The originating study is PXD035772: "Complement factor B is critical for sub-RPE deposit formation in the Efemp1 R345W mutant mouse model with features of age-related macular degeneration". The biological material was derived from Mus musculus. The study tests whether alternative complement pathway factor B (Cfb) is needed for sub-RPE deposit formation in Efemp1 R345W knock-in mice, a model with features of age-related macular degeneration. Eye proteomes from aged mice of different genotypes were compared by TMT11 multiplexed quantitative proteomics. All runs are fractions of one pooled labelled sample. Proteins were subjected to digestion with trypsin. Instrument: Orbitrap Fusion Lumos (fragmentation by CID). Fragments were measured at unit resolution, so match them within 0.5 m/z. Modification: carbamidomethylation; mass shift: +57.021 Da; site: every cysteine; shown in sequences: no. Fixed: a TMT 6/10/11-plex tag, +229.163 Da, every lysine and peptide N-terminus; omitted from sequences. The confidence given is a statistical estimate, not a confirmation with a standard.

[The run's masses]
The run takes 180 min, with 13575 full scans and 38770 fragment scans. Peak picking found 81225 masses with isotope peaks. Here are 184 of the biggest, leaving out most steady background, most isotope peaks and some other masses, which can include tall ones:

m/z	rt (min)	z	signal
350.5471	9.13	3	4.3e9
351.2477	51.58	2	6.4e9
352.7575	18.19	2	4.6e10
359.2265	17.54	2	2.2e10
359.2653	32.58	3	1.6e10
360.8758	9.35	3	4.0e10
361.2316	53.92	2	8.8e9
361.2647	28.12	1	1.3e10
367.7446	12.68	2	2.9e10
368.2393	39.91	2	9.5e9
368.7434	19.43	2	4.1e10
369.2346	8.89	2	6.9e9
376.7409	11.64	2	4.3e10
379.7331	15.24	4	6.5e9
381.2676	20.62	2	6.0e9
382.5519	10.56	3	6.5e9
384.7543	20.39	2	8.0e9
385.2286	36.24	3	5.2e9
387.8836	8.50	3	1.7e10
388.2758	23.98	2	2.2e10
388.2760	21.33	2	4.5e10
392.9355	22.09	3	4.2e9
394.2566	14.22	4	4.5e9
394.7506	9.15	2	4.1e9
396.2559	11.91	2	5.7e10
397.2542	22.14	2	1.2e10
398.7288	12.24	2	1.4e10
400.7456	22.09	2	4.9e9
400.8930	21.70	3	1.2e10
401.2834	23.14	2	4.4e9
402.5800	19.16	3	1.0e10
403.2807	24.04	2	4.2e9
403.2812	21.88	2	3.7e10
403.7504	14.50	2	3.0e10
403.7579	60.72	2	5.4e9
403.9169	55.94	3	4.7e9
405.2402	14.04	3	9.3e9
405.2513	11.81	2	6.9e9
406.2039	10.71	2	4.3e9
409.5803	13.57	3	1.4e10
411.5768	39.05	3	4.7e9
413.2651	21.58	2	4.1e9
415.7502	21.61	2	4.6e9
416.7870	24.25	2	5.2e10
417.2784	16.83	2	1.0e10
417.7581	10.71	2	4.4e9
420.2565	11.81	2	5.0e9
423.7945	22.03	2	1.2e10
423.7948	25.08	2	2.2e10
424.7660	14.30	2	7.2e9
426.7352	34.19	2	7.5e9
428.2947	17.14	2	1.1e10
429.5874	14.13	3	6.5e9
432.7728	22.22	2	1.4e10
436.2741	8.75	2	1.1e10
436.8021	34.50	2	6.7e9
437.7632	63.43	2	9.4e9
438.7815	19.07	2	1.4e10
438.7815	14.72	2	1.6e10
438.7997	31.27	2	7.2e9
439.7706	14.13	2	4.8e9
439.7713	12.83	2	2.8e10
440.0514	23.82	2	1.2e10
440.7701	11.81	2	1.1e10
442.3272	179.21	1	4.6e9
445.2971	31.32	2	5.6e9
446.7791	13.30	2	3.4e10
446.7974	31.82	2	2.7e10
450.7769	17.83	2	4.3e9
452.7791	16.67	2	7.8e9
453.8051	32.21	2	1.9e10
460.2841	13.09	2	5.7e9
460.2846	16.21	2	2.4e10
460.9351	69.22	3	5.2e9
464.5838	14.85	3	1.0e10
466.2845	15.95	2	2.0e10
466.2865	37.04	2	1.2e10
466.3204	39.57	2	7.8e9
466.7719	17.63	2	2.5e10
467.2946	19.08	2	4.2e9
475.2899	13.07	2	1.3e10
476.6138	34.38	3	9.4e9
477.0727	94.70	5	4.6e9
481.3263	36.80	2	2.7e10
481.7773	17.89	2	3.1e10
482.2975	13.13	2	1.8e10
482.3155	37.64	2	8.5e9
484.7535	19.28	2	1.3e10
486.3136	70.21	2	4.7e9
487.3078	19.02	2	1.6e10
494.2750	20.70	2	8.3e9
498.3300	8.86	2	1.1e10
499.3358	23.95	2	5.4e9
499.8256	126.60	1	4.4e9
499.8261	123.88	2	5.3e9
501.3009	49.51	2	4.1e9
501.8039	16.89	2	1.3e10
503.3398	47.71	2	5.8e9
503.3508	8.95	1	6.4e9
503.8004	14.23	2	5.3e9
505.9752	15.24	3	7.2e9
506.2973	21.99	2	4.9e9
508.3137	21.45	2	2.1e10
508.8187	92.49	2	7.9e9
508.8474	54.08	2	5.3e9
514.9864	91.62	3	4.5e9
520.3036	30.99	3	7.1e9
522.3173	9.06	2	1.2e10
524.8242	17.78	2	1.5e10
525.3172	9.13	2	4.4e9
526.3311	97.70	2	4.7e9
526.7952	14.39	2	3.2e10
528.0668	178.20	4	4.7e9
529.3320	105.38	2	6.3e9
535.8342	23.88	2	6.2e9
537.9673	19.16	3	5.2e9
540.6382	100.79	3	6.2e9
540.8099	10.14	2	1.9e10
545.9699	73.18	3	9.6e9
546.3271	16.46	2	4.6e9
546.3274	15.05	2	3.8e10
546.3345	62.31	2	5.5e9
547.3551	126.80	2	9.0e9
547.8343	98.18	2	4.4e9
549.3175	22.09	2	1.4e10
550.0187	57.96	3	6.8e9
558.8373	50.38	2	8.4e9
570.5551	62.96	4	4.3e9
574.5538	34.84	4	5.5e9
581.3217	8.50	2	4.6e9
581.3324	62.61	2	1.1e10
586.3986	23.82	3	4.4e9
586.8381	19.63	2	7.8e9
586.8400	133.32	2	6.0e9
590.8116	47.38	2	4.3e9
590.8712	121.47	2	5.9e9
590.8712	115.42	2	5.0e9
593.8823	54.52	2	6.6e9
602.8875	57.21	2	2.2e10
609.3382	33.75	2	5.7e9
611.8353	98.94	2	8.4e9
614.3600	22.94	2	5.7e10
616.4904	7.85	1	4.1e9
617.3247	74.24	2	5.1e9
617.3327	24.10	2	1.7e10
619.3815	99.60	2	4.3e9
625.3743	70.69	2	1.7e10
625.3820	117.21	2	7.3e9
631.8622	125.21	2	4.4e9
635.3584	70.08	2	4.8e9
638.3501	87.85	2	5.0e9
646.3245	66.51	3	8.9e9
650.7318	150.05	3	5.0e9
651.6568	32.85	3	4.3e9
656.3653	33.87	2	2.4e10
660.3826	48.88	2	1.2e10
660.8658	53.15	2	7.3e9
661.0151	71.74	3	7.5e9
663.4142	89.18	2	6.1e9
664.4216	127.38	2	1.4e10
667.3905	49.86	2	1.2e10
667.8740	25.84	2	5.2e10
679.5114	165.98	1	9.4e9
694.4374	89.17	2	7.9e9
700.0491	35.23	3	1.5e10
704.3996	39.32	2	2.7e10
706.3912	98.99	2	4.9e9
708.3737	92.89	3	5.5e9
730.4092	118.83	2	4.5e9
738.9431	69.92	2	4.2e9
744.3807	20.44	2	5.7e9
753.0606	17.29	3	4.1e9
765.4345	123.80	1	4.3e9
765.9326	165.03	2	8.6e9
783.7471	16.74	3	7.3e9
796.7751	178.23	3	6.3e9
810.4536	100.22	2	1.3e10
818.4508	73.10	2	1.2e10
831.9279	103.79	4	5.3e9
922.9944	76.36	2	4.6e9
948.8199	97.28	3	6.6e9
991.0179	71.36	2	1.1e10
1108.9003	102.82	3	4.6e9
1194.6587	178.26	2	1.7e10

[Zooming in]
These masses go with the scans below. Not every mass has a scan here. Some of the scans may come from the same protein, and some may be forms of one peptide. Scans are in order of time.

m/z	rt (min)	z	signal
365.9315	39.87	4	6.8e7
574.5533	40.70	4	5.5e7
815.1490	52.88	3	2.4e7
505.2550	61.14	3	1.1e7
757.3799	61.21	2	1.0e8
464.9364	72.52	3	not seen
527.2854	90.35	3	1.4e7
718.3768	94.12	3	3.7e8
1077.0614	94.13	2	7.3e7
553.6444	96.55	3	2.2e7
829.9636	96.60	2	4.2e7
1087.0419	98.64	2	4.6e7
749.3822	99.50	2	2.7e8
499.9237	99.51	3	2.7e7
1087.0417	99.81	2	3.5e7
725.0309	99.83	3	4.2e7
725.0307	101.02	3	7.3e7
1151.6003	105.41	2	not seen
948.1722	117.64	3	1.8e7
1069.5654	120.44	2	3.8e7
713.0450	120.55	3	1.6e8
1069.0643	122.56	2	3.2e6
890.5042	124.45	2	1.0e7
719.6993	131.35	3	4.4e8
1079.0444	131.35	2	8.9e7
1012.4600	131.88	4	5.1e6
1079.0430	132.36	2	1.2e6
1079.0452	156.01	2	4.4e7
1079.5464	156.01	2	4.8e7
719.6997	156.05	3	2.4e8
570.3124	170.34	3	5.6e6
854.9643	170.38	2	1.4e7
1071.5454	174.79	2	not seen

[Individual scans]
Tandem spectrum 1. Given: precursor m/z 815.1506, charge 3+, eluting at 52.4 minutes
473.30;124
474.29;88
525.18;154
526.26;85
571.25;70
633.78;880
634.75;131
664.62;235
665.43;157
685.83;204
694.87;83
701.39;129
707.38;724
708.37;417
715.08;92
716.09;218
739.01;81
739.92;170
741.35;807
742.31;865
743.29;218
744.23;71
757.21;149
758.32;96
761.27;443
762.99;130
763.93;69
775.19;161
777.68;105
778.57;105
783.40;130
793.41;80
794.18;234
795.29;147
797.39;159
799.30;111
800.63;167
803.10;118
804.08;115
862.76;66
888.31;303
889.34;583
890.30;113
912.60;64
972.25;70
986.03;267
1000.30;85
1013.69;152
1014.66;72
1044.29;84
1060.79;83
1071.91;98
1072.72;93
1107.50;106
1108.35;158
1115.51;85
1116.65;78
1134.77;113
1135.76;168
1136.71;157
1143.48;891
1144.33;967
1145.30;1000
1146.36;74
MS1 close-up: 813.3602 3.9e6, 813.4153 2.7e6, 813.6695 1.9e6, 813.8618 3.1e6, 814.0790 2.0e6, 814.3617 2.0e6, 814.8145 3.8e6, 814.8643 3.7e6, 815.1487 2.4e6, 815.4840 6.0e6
Potential peptides: no peptide assigned

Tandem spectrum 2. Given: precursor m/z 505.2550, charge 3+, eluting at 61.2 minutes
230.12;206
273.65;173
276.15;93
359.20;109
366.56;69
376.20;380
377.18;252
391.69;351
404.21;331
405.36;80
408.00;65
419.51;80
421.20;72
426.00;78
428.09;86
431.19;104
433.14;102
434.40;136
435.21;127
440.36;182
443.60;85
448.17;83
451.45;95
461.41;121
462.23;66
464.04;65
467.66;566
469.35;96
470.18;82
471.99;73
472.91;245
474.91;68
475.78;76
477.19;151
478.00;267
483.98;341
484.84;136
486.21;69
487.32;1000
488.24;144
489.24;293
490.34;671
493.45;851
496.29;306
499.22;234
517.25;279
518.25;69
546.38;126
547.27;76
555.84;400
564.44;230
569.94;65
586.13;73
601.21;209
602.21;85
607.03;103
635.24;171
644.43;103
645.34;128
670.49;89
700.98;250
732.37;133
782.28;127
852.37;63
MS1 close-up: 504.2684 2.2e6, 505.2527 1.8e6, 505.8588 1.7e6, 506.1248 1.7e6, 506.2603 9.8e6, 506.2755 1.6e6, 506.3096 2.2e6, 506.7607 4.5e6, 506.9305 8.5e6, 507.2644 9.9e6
Potential peptides: {"EFEM[+15.9949]SQLQTR": 0.99}
Peak annotations: 276.15: y2, 359.20: b1, 366.56: y6^2, 404.21: y3, 405.36: y3 isotope, 440.36: y7^2, 490.34: b6-H2O^2, 517.25: y4, 518.25: y4 isotope, 555.84: b7^2, 635.24: b3, 645.34: y5, 670.49: b9^2, 732.37: y6, 782.28: b4

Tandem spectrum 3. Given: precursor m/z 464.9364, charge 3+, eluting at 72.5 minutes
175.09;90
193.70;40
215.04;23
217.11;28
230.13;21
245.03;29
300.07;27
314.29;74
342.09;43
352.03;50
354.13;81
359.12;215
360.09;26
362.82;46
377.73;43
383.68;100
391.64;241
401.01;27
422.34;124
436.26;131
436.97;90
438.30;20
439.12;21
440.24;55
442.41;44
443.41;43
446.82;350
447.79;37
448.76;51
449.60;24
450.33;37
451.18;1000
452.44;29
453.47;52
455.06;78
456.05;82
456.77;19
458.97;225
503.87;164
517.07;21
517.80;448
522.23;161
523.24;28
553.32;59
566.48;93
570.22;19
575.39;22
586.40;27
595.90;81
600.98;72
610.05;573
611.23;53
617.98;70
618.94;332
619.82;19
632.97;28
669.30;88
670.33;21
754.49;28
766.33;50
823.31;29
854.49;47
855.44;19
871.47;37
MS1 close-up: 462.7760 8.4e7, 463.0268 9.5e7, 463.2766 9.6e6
Potential peptides: {"RALGPFYPSR": 0.99}
Peak annotations: 175.09: y1, 354.13: b5-H2O^2 or b5-NH3^2, 359.12: y3, 360.09: y3 isotope, 362.82: b5^2, 383.68: y6^2, 436.26: b6^2, 440.24: b2-NH3, 458.97: parent-H2O^3, 517.80: b7^2, 522.23: y4, 523.24: y4 isotope, 553.32: b3-NH3, 566.48: b8^2, 610.05: b9^2, 669.30: y5, 670.33: y5 isotope, 766.33: y6, 823.31: y7, 871.47: b6

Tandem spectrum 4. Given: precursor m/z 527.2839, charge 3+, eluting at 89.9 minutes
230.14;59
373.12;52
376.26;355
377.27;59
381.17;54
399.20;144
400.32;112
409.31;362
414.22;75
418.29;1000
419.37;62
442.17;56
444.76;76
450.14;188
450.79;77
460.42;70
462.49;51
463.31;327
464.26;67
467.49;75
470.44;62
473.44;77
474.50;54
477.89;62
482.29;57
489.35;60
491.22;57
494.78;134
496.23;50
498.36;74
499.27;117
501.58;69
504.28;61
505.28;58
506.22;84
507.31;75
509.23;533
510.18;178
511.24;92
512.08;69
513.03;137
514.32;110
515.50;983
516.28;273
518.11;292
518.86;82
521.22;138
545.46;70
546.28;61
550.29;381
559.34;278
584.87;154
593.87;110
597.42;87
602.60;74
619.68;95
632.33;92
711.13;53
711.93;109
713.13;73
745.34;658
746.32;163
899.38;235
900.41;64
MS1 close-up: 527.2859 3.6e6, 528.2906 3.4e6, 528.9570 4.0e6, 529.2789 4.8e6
Potential peptides: {"EGSELPGMSSK": 0.99}
Peak annotations: 373.12: b5^2, 376.26: y1, 377.27: y1 isotope, 409.31: y6-H2O^2, 418.29: y6^2, 450.14: b7^2, 463.31: y2, 464.26: y2 isotope, 515.50: b8^2, 521.22: parent-H2O^3, 550.29: y3, 559.34: b9^2, 593.87: b10-H2O^2, 632.33: b4, 745.34: b5, 746.32: b5 isotope, 899.38: b7, 900.41: b7 isotope

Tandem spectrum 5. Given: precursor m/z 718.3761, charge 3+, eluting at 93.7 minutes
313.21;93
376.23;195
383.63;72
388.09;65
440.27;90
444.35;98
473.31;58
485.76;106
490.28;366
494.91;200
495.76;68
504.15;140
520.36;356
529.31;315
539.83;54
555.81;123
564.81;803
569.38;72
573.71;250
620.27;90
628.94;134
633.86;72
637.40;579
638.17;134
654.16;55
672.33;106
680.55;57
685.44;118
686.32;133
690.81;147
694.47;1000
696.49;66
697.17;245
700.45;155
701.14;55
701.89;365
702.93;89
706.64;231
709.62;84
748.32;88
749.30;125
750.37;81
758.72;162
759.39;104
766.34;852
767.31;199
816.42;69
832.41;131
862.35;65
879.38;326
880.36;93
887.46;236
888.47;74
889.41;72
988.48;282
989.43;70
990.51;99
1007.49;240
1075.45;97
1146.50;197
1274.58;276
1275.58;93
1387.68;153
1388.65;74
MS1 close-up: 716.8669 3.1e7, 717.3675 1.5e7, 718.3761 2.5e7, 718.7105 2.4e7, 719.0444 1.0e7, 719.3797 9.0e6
Potential peptides: {"LEEASGATSAQIEM[+15.9949]NK": 0.99}
Peak annotations: 376.23: y1, 383.63: y4^2, 440.27: y5^2, 444.35: a2 or b7^2, 473.31: y2-NH3, 485.76: b8-H2O^2, 490.28: y2, 494.91: b8^2, 504.15: y6^2, 529.31: b9-H2O^2, 539.83: y7^2, 564.81: b10-H2O^2, 573.71: b10^2, 620.27: y3-NH3, 628.94: b11-H2O^2, 633.86: y9^2, 637.40: y3, 672.33: b4, 685.44: b12-H2O^2, 694.47: b12^2, 748.32: y4-H2O, 749.30: y4-NH3, 758.72: b13^2, 759.39: b5, 766.34: y4, 767.31: y4 isotope, 816.42: b6, 832.41: b14^2 or y14-H2O^2, 862.35: y5-NH3, 879.38: y5, 880.36: y5 isotope, 887.46: b7, 888.47: b7 isotope, 988.48: b8, 990.51: y6-NH3, 1007.49: y6, 1075.45: b9, 1146.50: b10, 1274.58: b11, 1275.58: b11 isotope, 1387.68: b12, 1388.65: b12 isotope

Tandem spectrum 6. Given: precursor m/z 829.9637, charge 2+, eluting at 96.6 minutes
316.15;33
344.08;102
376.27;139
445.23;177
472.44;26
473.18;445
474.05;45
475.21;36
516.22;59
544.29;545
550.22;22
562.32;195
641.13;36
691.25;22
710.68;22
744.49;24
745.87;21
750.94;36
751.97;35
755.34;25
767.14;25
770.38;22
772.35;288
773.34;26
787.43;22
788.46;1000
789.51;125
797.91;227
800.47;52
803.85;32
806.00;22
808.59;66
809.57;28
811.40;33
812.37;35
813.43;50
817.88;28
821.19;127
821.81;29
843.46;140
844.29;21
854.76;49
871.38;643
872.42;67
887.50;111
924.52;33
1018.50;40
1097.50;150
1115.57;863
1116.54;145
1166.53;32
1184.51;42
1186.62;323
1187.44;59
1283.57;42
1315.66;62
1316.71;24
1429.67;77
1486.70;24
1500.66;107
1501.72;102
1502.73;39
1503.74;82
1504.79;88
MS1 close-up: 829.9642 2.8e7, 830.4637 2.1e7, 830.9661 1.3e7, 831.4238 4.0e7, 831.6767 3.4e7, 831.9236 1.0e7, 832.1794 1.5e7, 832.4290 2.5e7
Potential peptides: {"NEAPMVPESVK": 0.99}
Peak annotations: 316.15: a1, 344.08: b1, 376.27: y1, 445.23: a2, 473.18: b2, 474.05: b2 isotope, 516.22: a3, 544.29: b3, 562.32: y3, 691.25: y4, 755.34: b5-NH3, 770.38: y5-H2O, 772.35: b5, 773.34: b5 isotope, 788.46: y5, 789.51: y5 isotope, 821.19: parent-H2O^2, 843.46: a6, 871.38: b6, 872.42: b6 isotope, 887.50: y6, 1018.50: y7, 1097.50: b8, 1115.57: y8, 1116.54: y8 isotope, 1166.53: b9-H2O, 1184.51: b9, 1186.62: y9, 1187.44: y9 isotope, 1283.57: b10, 1315.66: y10, 1316.71: y10 isotope

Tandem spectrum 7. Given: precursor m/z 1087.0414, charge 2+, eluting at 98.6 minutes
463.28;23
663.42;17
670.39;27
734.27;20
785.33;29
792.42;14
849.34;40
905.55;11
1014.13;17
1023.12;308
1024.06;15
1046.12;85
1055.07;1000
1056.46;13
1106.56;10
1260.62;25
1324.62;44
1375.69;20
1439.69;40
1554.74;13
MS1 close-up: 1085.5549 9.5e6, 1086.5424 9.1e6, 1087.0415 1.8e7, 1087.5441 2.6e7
Potential peptides: {"M[+15.9949]EIDDM[+15.9949]ASNIETVSK": 0.90}
Peak annotations: 463.28: y2, 663.42: y4, 734.27: b4, 792.42: y5, 849.34: b5, 905.55: y6, 1106.56: y8, 1324.62: y10, 1439.69: y11, 1554.74: y12

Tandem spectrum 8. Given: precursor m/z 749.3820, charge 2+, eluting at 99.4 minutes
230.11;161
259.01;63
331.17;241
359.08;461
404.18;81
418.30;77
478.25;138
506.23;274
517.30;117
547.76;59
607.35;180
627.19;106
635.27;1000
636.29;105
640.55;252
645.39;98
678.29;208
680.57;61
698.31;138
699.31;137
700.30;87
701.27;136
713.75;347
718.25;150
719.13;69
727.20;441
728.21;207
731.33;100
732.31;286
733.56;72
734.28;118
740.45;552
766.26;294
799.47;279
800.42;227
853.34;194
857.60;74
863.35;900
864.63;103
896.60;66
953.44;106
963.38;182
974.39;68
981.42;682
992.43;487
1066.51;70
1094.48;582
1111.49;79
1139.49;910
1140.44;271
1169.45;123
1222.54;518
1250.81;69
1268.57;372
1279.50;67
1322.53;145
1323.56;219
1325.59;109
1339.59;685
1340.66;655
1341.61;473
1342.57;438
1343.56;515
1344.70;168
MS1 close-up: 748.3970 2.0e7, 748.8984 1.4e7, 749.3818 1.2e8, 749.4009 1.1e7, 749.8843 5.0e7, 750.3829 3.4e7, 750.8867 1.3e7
Against scan 2, this peptide measures about 15.99 Da lighter. The peaks in common include scan 2's b1, b3, y3, y4, y5 and y6. Moved by the same mass: scan 2's b4 to 766.26.
Potential peptides: {"EFEMSQLQTR": 0.99}
Peak annotations: 259.01: y2-NH3, 331.17: a1, 359.08: b1, 404.18: y3, 478.25: a2, 506.23: b2, 517.30: y4, 607.35: a3, 635.27: b3, 636.29: b3 isotope, 645.39: y5, 732.31: y6, 740.45: parent-H2O^2, 766.26: b4, 853.34: b5, 863.35: y7, 953.44: a6, 963.38: b6-H2O, 974.39: y8-H2O, 981.42: b6, 992.43: y8, 1066.51: a7, 1094.48: b7, 1139.49: y9, 1140.44: y9 isotope, 1222.54: b8, 1323.56: b9

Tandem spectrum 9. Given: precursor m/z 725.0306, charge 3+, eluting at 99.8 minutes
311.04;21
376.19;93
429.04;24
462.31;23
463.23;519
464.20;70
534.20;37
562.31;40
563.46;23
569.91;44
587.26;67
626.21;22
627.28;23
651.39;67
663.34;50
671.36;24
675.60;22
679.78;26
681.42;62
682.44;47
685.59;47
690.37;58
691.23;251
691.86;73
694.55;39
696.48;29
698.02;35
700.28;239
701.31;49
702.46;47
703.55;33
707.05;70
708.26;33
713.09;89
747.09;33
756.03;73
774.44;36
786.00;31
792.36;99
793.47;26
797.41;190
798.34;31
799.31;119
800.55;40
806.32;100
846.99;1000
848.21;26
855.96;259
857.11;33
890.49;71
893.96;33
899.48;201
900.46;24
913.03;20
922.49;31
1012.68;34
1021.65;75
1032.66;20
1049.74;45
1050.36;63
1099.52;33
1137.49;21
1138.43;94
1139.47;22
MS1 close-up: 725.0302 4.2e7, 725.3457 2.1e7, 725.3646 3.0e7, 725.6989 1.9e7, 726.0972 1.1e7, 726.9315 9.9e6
Same neutral mass as scan 7, in a different charge state. Shared peaks include scan 7's y2, y4 and y5.
Potential peptides: {"M[+15.9949]EIDDM[+15.9949]ASNIETVSK": 0.90}
Peak annotations: 376.19: y1, 463.23: y2, 464.20: y2 isotope, 562.31: y3, 663.34: y4, 691.23: b10^2, 792.36: y5, 793.47: y5 isotope, 797.41: b12-H2O^2, 806.32: b12^2, 846.99: b13-H2O^2, 855.96: b13^2

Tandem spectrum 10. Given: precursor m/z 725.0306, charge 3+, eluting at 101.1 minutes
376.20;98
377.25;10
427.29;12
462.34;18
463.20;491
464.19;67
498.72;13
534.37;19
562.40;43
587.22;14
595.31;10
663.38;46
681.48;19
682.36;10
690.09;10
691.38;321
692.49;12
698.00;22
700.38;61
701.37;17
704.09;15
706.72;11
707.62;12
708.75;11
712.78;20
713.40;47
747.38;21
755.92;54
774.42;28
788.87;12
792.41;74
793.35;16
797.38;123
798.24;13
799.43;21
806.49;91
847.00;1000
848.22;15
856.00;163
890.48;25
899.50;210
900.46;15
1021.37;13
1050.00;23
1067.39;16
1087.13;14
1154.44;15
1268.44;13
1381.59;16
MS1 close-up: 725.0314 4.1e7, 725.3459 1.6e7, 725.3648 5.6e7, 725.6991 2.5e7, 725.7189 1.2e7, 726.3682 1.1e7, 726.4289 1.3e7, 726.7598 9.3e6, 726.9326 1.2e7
The same precursor as scan 9. The peaks in common include scan 9's b10^2, b12^2, b13^2, y1, y2, y3, y4 and y5.
Potential peptides: {"M[+15.9949]EIDDM[+15.9949]ASNIETVSK": 0.99}
Peak annotations: 376.20: y1, 463.20: y2, 464.19: y2 isotope, 562.40: y3, 663.38: y4, 691.38: b10^2, 755.92: b11^2, 774.42: y5-H2O, 792.41: y5, 793.35: y5 isotope, 797.38: b12-H2O^2, 806.49: b12^2, 847.00: b13-H2O^2, 856.00: b13^2, 1067.39: b7, 1154.44: b8, 1268.44: b9, 1381.59: b10

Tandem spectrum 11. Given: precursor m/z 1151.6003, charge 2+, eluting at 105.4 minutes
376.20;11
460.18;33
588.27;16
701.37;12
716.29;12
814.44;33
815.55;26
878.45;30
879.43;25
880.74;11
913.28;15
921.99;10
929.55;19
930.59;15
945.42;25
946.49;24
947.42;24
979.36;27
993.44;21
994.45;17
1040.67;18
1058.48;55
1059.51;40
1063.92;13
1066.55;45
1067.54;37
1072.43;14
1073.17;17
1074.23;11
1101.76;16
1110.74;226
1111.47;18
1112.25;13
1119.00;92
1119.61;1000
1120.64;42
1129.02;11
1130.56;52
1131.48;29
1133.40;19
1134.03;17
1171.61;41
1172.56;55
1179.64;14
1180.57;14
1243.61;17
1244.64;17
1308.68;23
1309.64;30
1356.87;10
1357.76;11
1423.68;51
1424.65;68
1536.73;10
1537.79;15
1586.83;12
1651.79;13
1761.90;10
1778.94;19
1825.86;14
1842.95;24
Potential peptides: {"DDQQTQLIHDLNM[+15.9949]QK selected as M+1": 0.45, "DDQQTQLIHDLN[+0.9840]M[+15.9949]QK": 0.25, "DDQQTQ[+0.9840]LIHDLNM[+15.9949]QK": 0.15}
The 1 Da shift has two readings: isotope or deamidation.
Peak annotations, taking the likeliest candidate: 376.20: y1, 460.18: b2, 878.45: y5, 945.42: b6, 993.44: y6, 1058.48: b7, 1059.51: b7 isotope, 1130.56: y7, 1131.48: y7 isotope, 1171.61: b8, 1308.68: b9, 1423.68: b10, 1536.73: b11

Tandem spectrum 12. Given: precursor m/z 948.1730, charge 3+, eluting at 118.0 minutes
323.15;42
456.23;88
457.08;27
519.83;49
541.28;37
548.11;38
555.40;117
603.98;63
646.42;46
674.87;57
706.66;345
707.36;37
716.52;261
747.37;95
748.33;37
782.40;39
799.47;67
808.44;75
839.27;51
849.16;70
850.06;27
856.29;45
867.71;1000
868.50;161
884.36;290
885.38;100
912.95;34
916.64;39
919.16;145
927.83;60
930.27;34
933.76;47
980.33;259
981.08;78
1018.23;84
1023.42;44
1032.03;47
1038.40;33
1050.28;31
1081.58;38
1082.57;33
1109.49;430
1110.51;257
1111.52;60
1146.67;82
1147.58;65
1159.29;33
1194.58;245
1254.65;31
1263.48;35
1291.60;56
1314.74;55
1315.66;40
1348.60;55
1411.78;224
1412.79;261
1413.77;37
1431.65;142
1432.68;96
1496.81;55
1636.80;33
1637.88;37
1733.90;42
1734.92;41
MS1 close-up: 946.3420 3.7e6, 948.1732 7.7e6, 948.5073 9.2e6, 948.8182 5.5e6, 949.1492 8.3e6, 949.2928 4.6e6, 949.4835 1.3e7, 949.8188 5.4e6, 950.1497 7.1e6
Potential peptides: {"SEATEHPGAPPQPPAPLQPALAPPSR": 0.99}
Peak annotations: 456.23: y4, 457.08: y4 isotope, 519.83: b8^2, 555.40: b9^2, 603.98: b10^2, 706.66: y14^2, 716.52: b12^2, 747.37: b5, 748.33: b5 isotope, 808.44: y8, 849.16: b15^2, 867.71: y17^2, 884.36: b6, 885.38: b6 isotope, 980.33: y20^2, 1018.23: b18^2, 1038.40: b8, 1109.49: b9, 1110.51: b9 isotope, 1146.67: y11, 1147.58: y11 isotope, 1194.58: b22^2, 1254.65: y25-H2O^2, 1314.74: y13, 1315.66: y13 isotope, 1411.78: y14, 1431.65: b12, 1432.68: b12 isotope, 1636.80: y16, 1637.88: y16 isotope, 1733.90: y17, 1734.92: y17 isotope

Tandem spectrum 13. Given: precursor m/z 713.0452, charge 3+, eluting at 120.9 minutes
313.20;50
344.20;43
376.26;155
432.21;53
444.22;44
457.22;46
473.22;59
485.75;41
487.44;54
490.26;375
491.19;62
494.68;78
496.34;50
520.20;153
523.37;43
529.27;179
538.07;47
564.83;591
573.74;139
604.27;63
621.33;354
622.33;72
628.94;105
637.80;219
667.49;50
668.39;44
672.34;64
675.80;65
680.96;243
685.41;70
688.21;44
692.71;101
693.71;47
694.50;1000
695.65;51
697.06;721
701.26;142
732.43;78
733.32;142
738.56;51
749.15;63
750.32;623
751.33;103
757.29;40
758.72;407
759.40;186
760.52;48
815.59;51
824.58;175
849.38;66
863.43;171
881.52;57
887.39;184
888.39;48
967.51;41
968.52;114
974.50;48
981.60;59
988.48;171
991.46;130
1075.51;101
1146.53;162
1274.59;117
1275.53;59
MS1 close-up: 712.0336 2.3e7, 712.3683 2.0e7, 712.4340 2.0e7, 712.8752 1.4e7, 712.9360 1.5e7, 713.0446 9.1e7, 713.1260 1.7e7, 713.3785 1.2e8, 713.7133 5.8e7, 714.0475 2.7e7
Compared with scan 5, this peptide measures about 15.99 Da lighter. Shared peaks include scan 5's b9, b10, b10^2, b11, b12^2, b13^2, y1 and y2. Moved by the same mass, divided by the ion's charge: that scan's y3 to 621.33, y4 to 750.32, y5 to 863.43, y5^2 to 432.21, y6 to 991.46.
Potential peptides: {"LEEASGATSAQIEMNK": 0.99}
Peak annotations: 376.26: y1, 432.21: y5^2, 473.22: y2-NH3, 485.75: b8-H2O^2, 490.26: y2, 491.19: y2 isotope, 494.68: b8^2, 496.34: y6^2, 529.27: b9-H2O^2, 564.83: b10-H2O^2, 573.74: b10^2, 604.27: y3-NH3, 621.33: y3, 622.33: y3 isotope, 628.94: b11-H2O^2, 637.80: b11^2, 672.34: b4, 680.96: y11-H2O^2, 685.41: b12-H2O^2, 694.50: b12^2, 732.43: y4-H2O, 733.32: y12^2 or y4-NH3, 750.32: y4, 751.33: y4 isotope, 758.72: b13^2, 759.40: b5, 760.52: b5 isotope, 824.58: b14^2 or y14-H2O^2, 863.43: y5, 881.52: b15^2, 887.39: b7, 888.39: b7 isotope, 974.50: y6-NH3, 988.48: b8, 991.46: y6, 1075.51: b9, 1146.53: b10, 1274.59: b11, 1275.53: b11 isotope

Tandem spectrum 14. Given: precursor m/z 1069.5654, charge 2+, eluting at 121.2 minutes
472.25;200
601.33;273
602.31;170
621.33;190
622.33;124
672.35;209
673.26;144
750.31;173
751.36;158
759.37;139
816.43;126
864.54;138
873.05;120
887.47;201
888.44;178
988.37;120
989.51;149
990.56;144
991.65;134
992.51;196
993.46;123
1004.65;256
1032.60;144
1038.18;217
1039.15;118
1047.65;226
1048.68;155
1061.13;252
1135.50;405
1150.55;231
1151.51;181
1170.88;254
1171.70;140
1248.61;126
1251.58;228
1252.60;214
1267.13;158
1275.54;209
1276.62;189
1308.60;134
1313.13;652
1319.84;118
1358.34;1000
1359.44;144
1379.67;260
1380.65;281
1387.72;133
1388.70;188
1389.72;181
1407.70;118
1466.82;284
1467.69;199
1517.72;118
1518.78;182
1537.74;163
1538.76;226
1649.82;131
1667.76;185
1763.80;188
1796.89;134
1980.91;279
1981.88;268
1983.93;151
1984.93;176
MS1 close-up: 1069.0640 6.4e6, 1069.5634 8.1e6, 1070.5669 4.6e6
Compared with scan 13, this peptide measures about 1.00 Da heavier. Shared peaks include scan 13's b4, b5, b7, b8, y3 and y4.
Potential peptides: {"LEEASGATSAQ[+0.9840]IEMNK": 0.85, "LEEASGATSAQIEMN[+0.9840]K": 0.05}
Peak annotations, taking the likeliest candidate: 472.25: b2, 601.33: b3, 621.33: y3, 672.35: b4, 750.31: y4, 759.37: b5, 816.43: b6, 887.47: b7, 988.37: b8, 992.51: y6, 993.46: y6 isotope, 1150.55: y8, 1151.51: y8 isotope, 1251.58: y9, 1252.60: y9 isotope, 1275.54: b11, 1276.62: b11 isotope, 1379.67: y11, 1380.65: y11 isotope, 1388.70: b12, 1389.72: b12 isotope, 1466.82: y12, 1467.69: y12 isotope, 1517.72: b13, 1537.74: y13

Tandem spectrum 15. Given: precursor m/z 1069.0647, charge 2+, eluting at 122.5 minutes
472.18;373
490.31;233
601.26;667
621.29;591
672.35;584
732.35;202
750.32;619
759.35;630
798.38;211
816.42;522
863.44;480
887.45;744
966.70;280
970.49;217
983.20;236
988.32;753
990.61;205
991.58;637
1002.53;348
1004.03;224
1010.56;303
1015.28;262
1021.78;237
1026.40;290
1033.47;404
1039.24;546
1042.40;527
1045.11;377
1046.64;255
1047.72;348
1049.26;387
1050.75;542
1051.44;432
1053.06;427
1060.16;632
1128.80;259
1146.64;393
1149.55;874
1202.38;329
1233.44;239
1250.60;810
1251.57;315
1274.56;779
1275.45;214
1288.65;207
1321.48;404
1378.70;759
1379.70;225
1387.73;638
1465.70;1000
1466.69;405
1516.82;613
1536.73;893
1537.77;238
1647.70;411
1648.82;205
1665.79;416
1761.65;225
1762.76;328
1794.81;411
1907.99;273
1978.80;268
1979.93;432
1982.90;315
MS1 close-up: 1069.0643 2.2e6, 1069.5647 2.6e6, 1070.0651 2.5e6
Same neutral mass as scan 13, at another charge, but 2 min later. Shared peaks include that scan's b8, b10, b11, y2, y3, y4, y5 and y6.
Potential peptides: {"LEEASGATSAQIEMNK": 0.99}
Peak annotations: 472.18: b2, 490.31: y2, 601.26: b3, 621.29: y3, 672.35: b4, 732.35: y4-H2O, 750.32: y4, 759.35: b5, 798.38: b6-H2O, 816.42: b6, 863.44: y5, 887.45: b7, 970.49: b8-H2O, 988.32: b8, 991.58: y6, 1060.16: parent-H2O^2, 1146.64: b10, 1149.55: y8, 1250.60: y9, 1251.57: y9 isotope, 1274.56: b11, 1275.45: b11 isotope, 1321.48: y10, 1378.70: y11, 1379.70: y11 isotope, 1387.73: b12, 1465.70: y12, 1466.69: y12 isotope, 1516.82: b13, 1536.73: y13, 1537.77: y13 isotope, 1647.70: b14, 1648.82: b14 isotope, 1665.79: y14, 1794.81: y15

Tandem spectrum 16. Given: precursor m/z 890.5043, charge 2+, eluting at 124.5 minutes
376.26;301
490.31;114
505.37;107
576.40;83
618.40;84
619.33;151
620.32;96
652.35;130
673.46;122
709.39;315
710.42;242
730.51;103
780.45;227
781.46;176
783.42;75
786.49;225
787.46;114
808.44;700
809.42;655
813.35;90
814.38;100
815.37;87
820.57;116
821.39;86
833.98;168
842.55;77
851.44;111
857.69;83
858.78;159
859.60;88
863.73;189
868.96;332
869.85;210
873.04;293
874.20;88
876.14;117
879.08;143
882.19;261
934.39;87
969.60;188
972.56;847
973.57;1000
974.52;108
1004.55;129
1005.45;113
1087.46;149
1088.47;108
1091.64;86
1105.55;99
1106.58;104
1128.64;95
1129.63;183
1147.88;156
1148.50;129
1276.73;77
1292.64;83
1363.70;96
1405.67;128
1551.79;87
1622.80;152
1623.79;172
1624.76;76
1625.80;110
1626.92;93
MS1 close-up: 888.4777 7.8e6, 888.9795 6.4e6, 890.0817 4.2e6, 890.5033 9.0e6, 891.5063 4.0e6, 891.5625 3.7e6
Potential peptides: {"STSFGVPNANSIK": 0.99}
Peak annotations: 376.26: y1, 505.37: b3, 576.40: y3, 652.35: b4, 709.39: b5, 808.44: b6, 972.56: y7, 1128.64: y9

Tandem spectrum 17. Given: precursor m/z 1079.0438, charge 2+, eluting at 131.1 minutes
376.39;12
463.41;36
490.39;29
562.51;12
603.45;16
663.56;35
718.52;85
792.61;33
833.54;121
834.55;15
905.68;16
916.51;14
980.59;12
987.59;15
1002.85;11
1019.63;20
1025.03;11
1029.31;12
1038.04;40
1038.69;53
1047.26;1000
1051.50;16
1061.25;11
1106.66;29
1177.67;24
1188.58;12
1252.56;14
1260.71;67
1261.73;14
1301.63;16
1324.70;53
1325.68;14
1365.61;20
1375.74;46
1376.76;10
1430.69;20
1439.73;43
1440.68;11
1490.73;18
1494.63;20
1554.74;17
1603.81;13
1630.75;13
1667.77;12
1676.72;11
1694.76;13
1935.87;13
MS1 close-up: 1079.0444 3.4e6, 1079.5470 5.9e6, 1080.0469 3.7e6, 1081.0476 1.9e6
Relative to scan 7, the neutral mass is about 16.00 Da lighter. Shared peaks include that scan's y2, y4, y5, y8, y10 and y11. Moved by the same mass: that scan's b4 to 718.52, b5 to 833.54.
Potential peptides: {"MEIDDM[+15.9949]ASNIETVSK": 0.99}
Peak annotations: 463.41: y2, 490.39: b2, 663.56: y4, 718.52: b4, 792.61: y5, 833.54: b5, 834.55: b5 isotope, 1019.63: y7, 1051.50: b7, 1106.66: y8, 1177.67: y9, 1252.56: b9, 1324.70: y10, 1325.68: y10 isotope, 1365.61: b10, 1439.73: y11, 1440.68: y11 isotope

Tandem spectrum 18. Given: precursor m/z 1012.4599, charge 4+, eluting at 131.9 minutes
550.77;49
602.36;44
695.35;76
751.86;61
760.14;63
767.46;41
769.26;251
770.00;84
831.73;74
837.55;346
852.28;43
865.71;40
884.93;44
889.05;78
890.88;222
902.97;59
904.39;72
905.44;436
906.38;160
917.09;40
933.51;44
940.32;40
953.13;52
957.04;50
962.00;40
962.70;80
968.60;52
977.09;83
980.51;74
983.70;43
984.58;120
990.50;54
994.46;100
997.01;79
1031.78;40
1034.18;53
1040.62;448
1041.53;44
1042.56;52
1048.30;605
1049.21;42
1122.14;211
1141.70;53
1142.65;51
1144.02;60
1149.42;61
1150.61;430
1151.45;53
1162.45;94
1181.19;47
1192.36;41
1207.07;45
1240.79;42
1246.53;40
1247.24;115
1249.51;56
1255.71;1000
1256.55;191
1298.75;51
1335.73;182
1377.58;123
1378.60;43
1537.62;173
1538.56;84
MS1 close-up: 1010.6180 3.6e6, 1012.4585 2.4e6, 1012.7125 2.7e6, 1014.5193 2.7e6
Potential peptides: {"PYQEGTPCSQCPLGYSCENSLCEPMRNPEK": 0.99}
Peak annotations: 602.36: y3, 695.35: y9^2, 751.86: y10^2, 769.26: b11^2, 837.55: y19^3, 890.88: y20^3, 905.44: b6, 906.38: b6 isotope, 984.58: b15^2, 1040.62: y15^2, 1048.30: y24^3, 1122.14: y16^2, 1150.61: y17^2, 1162.45: b8, 1207.07: y18^2, 1249.51: b9, 1255.71: y19^2, 1335.73: y20^2, 1377.58: b10, 1378.60: b10 isotope, 1537.62: b11, 1538.56: b11 isotope

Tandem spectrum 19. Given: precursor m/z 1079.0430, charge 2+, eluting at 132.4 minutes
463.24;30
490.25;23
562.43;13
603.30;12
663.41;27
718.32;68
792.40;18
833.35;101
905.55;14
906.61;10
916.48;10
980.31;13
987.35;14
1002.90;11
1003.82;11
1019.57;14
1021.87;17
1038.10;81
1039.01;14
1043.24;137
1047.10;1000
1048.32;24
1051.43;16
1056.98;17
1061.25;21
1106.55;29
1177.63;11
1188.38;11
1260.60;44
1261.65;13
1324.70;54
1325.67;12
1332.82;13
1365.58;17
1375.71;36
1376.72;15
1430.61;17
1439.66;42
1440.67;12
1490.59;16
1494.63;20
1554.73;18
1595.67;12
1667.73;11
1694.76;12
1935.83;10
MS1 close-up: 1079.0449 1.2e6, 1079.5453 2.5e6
Same precursor as scan 17. The peaks in common include scan 17's b7, b10, y2, y4, y5, y8, y10 and y11.
Potential peptides: {"MEIDDM[+15.9949]ASNIETVSK": 0.99}
Peak annotations: 463.24: y2, 490.25: b2, 603.30: b3, 663.41: y4, 718.32: b4, 792.40: y5, 833.35: b5, 905.55: y6, 906.61: y6 isotope, 1051.43: b7, 1106.55: y8, 1324.70: y10, 1325.67: y10 isotope, 1365.58: b10, 1439.66: y11, 1440.67: y11 isotope, 1494.63: b11, 1595.67: b12, 1694.76: b13

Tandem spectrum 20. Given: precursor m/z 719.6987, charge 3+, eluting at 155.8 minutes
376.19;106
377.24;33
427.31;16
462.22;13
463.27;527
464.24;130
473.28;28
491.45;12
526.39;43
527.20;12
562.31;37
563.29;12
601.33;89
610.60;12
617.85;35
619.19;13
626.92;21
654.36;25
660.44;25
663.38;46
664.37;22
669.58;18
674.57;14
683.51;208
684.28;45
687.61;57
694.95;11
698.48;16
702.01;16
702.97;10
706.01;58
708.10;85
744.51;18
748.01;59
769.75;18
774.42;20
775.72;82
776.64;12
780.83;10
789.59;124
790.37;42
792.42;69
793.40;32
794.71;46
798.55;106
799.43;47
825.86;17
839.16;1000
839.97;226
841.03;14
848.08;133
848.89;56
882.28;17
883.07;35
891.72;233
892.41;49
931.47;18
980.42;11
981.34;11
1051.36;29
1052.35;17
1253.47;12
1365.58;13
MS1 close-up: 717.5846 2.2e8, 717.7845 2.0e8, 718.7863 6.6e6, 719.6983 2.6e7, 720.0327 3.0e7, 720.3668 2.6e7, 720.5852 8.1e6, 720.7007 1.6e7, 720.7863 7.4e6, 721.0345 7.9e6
Same neutral mass as scan 17, at another charge, but 25 min later. A modification may sit on another residue here, which would move the fragments between the two sites. Shared peaks include scan 17's b7, y2, y4 and y5.
Potential peptides: {"M[+15.9949]EIDDMASNIETVSK": 0.90}
Peak annotations: 376.19: y1, 463.27: y2, 464.24: y2 isotope, 526.39: b7^2, 562.31: y3, 563.29: y3 isotope, 601.33: b3-H2O, 617.85: b9-H2O^2, 626.92: b9^2, 663.38: y4, 664.37: y4 isotope, 683.51: b10^2, 748.01: b11^2, 789.59: b12-H2O^2, 792.42: y5, 793.40: y5 isotope, 798.55: b12^2, 839.16: b13-H2O^2, 848.08: b13^2, 891.72: b14^2, 1051.36: b7, 1052.35: b7 isotope

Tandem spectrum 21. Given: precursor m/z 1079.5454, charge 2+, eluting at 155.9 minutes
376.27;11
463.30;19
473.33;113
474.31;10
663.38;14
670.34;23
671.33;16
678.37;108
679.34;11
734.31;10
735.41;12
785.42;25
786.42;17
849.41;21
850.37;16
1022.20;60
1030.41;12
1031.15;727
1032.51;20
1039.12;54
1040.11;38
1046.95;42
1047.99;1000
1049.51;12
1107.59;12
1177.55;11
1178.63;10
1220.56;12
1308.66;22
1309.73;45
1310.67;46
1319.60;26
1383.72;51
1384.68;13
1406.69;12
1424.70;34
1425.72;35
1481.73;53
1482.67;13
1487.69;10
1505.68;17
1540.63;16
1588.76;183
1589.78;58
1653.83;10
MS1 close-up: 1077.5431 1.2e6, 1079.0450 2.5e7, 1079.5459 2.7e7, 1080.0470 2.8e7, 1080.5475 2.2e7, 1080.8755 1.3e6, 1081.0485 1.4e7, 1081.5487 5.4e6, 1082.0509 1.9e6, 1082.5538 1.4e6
Potential peptides: {"M[+15.9949]EIDDLASNMETVSK selected as M+1": 0.45, "M[+15.9949]EIDDMASNIETVSK selected as M+1": 0.30, "M[+15.9949]EIDDMASN[+0.9840]IETVSK": 0.05}
Peak annotations, taking the likeliest candidate: 376.27: y1, 463.30: y2, 663.38: y4, 849.41: b5, 1308.66: y10

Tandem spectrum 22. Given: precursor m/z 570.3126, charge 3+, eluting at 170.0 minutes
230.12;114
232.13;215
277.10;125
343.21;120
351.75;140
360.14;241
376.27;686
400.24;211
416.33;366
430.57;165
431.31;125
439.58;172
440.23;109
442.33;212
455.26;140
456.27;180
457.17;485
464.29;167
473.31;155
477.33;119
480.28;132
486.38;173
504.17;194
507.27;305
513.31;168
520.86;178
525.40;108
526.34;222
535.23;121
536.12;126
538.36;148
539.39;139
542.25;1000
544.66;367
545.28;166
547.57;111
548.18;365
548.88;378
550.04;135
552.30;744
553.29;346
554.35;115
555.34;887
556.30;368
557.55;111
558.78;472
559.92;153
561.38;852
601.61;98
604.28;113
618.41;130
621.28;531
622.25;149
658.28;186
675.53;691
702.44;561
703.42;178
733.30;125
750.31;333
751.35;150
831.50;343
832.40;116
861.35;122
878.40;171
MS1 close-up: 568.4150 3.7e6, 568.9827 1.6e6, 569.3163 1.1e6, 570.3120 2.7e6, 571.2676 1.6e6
Potential peptides: {"LIVFEQENFQGR": 0.99}
Peak annotations: 232.13: y2, 343.21: b1, 360.14: y3, 456.27: b2, 480.28: b6^2, 504.17: y8^2, 507.27: y4, 544.66: b7^2, 555.34: b3, 556.30: b3 isotope, 604.28: y5-NH3, 621.28: y5, 622.25: y5 isotope, 675.53: b9^2, 702.44: b4, 703.42: b4 isotope, 750.31: y6, 751.35: y6 isotope, 831.50: b5, 832.40: b5 isotope, 878.40: y7

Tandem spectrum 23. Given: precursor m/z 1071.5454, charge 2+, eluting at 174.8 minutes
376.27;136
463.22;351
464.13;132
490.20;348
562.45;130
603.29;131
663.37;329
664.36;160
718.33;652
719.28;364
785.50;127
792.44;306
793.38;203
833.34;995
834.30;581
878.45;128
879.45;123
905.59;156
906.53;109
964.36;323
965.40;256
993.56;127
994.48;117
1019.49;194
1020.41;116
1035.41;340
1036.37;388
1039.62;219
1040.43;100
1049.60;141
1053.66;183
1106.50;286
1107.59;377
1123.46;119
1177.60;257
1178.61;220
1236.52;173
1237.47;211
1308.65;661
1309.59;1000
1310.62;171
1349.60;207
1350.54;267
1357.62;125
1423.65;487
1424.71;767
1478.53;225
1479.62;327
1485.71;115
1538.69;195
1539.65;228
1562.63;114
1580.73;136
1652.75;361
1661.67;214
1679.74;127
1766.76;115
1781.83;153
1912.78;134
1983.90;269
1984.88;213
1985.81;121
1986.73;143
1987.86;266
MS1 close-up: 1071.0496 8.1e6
Relative to scan 19, the neutral mass is about 15.00 Da lighter. The peaks in common include that scan's b2, b3, b4, b5, y2, y4, y5 and y6. Shifted by that mass: that scan's b10 to 1350.54, b11 to 1479.62, b12 to 1580.73, b13 to 1679.74, y10 to 1309.59.
Potential peptides: {"MEIDDMASN[+0.9840]IETVSK": 0.90}
Peak annotations: 376.27: y1, 463.22: y2, 464.13: y2 isotope, 490.20: b2, 562.45: y3, 603.29: b3, 663.37: y4, 664.36: y4 isotope, 718.33: b4, 719.28: b4 isotope, 792.44: y5, 793.38: y5 isotope, 833.34: b5, 834.30: b5 isotope, 905.59: y6, 906.53: y6 isotope, 964.36: b6, 1035.41: b7, 1107.59: y8, 1178.61: y9, 1237.47: b9, 1309.59: y10, 1310.62: y10 isotope, 1350.54: b10, 1424.71: y11, 1479.62: b11, 1539.65: y12, 1562.63: b12-H2O, 1580.73: b12, 1652.75: y13, 1661.67: b13-H2O, 1679.74: b13, 1766.76: b14, 1781.83: y14

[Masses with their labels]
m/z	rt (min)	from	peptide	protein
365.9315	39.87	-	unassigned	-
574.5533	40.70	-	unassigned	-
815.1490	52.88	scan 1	unassigned	-
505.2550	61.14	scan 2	EFEM[+15.9949]SQLQTR	Myh13
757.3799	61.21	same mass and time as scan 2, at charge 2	EFEM[+15.9949]SQLQTR	Myh13
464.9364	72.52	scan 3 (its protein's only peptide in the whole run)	RALGPFYPSR	Cryaa (rests on one peptide)
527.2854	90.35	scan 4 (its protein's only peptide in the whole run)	EGSELPGMSSK	Impg1 (rests on one peptide)
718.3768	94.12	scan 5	LEEASGATSAQIEM[+15.9949]NK	Myh13
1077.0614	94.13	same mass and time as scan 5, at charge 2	LEEASGATSAQIEM[+15.9949]NK	Myh13
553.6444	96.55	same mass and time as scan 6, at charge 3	NEAPMVPESVK	Map6
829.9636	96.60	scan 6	NEAPMVPESVK	Map6
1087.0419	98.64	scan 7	M[+15.9949]EIDDM[+15.9949]ASNIETVSK	Myh13
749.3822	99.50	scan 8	EFEMSQLQTR	Myh13
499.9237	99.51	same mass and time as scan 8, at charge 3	EFEMSQLQTR	Myh13
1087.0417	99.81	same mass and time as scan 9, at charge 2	M[+15.9949]EIDDM[+15.9949]ASNIETVSK	Myh13
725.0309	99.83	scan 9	M[+15.9949]EIDDM[+15.9949]ASNIETVSK	Myh13
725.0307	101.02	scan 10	M[+15.9949]EIDDM[+15.9949]ASNIETVSK	Myh13
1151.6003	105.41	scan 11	DDQQTQLIHDLNM[+15.9949]QK selected as M+1 (uncertain)	Myh13
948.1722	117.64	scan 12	SEATEHPGAPPQPPAPLQPALAPPSR	Map6
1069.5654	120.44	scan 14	LEEASGATSAQ[+0.9840]IEMNK	Myh13
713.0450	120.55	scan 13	LEEASGATSAQIEMNK	Myh13
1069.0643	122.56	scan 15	LEEASGATSAQIEMNK	Myh13
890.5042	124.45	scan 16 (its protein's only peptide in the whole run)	STSFGVPNANSIK	Smtn (rests on one peptide)
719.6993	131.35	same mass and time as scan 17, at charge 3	MEIDDM[+15.9949]ASNIETVSK	Myh13
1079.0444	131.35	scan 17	MEIDDM[+15.9949]ASNIETVSK	Myh13
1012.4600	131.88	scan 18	PYQEGTPCSQCPLGYSCENSLCEPMRNPEK	Pi16
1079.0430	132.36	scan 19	MEIDDM[+15.9949]ASNIETVSK	Myh13
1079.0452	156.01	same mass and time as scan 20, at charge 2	M[+15.9949]EIDDMASNIETVSK	Myh13
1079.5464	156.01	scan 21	M[+15.9949]EIDDLASNMETVSK selected as M+1 (only a guess)	-
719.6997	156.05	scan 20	M[+15.9949]EIDDMASNIETVSK	Myh13
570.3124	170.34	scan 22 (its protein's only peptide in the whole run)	LIVFEQENFQGR	Crybb1 (rests on one peptide)
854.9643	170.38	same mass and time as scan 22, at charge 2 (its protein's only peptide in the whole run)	LIVFEQENFQGR	Crybb1 (rests on one peptide)
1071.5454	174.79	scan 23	MEIDDMASN[+0.9840]IETVSK	Myh13

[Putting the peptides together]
- Scans 2, 5, 7, 8, 9, 10, 11, 13, 14, 15, 17, 19, 20 and 23: 4 peptides of Myosin, heavy polypeptide 13, skeletal muscle (Myh13, B1AR69). These scans cover residues 1088-1097, 1154-1169, 1230-1244 and 1267-1281 of its 1938 residues.
- Scans 6 and 12: 2 peptides of Microtubule-associated protein 6 (Map6, Q7TSJ2). These scans cover residues 34-59 and 751-761 of its 906 residues.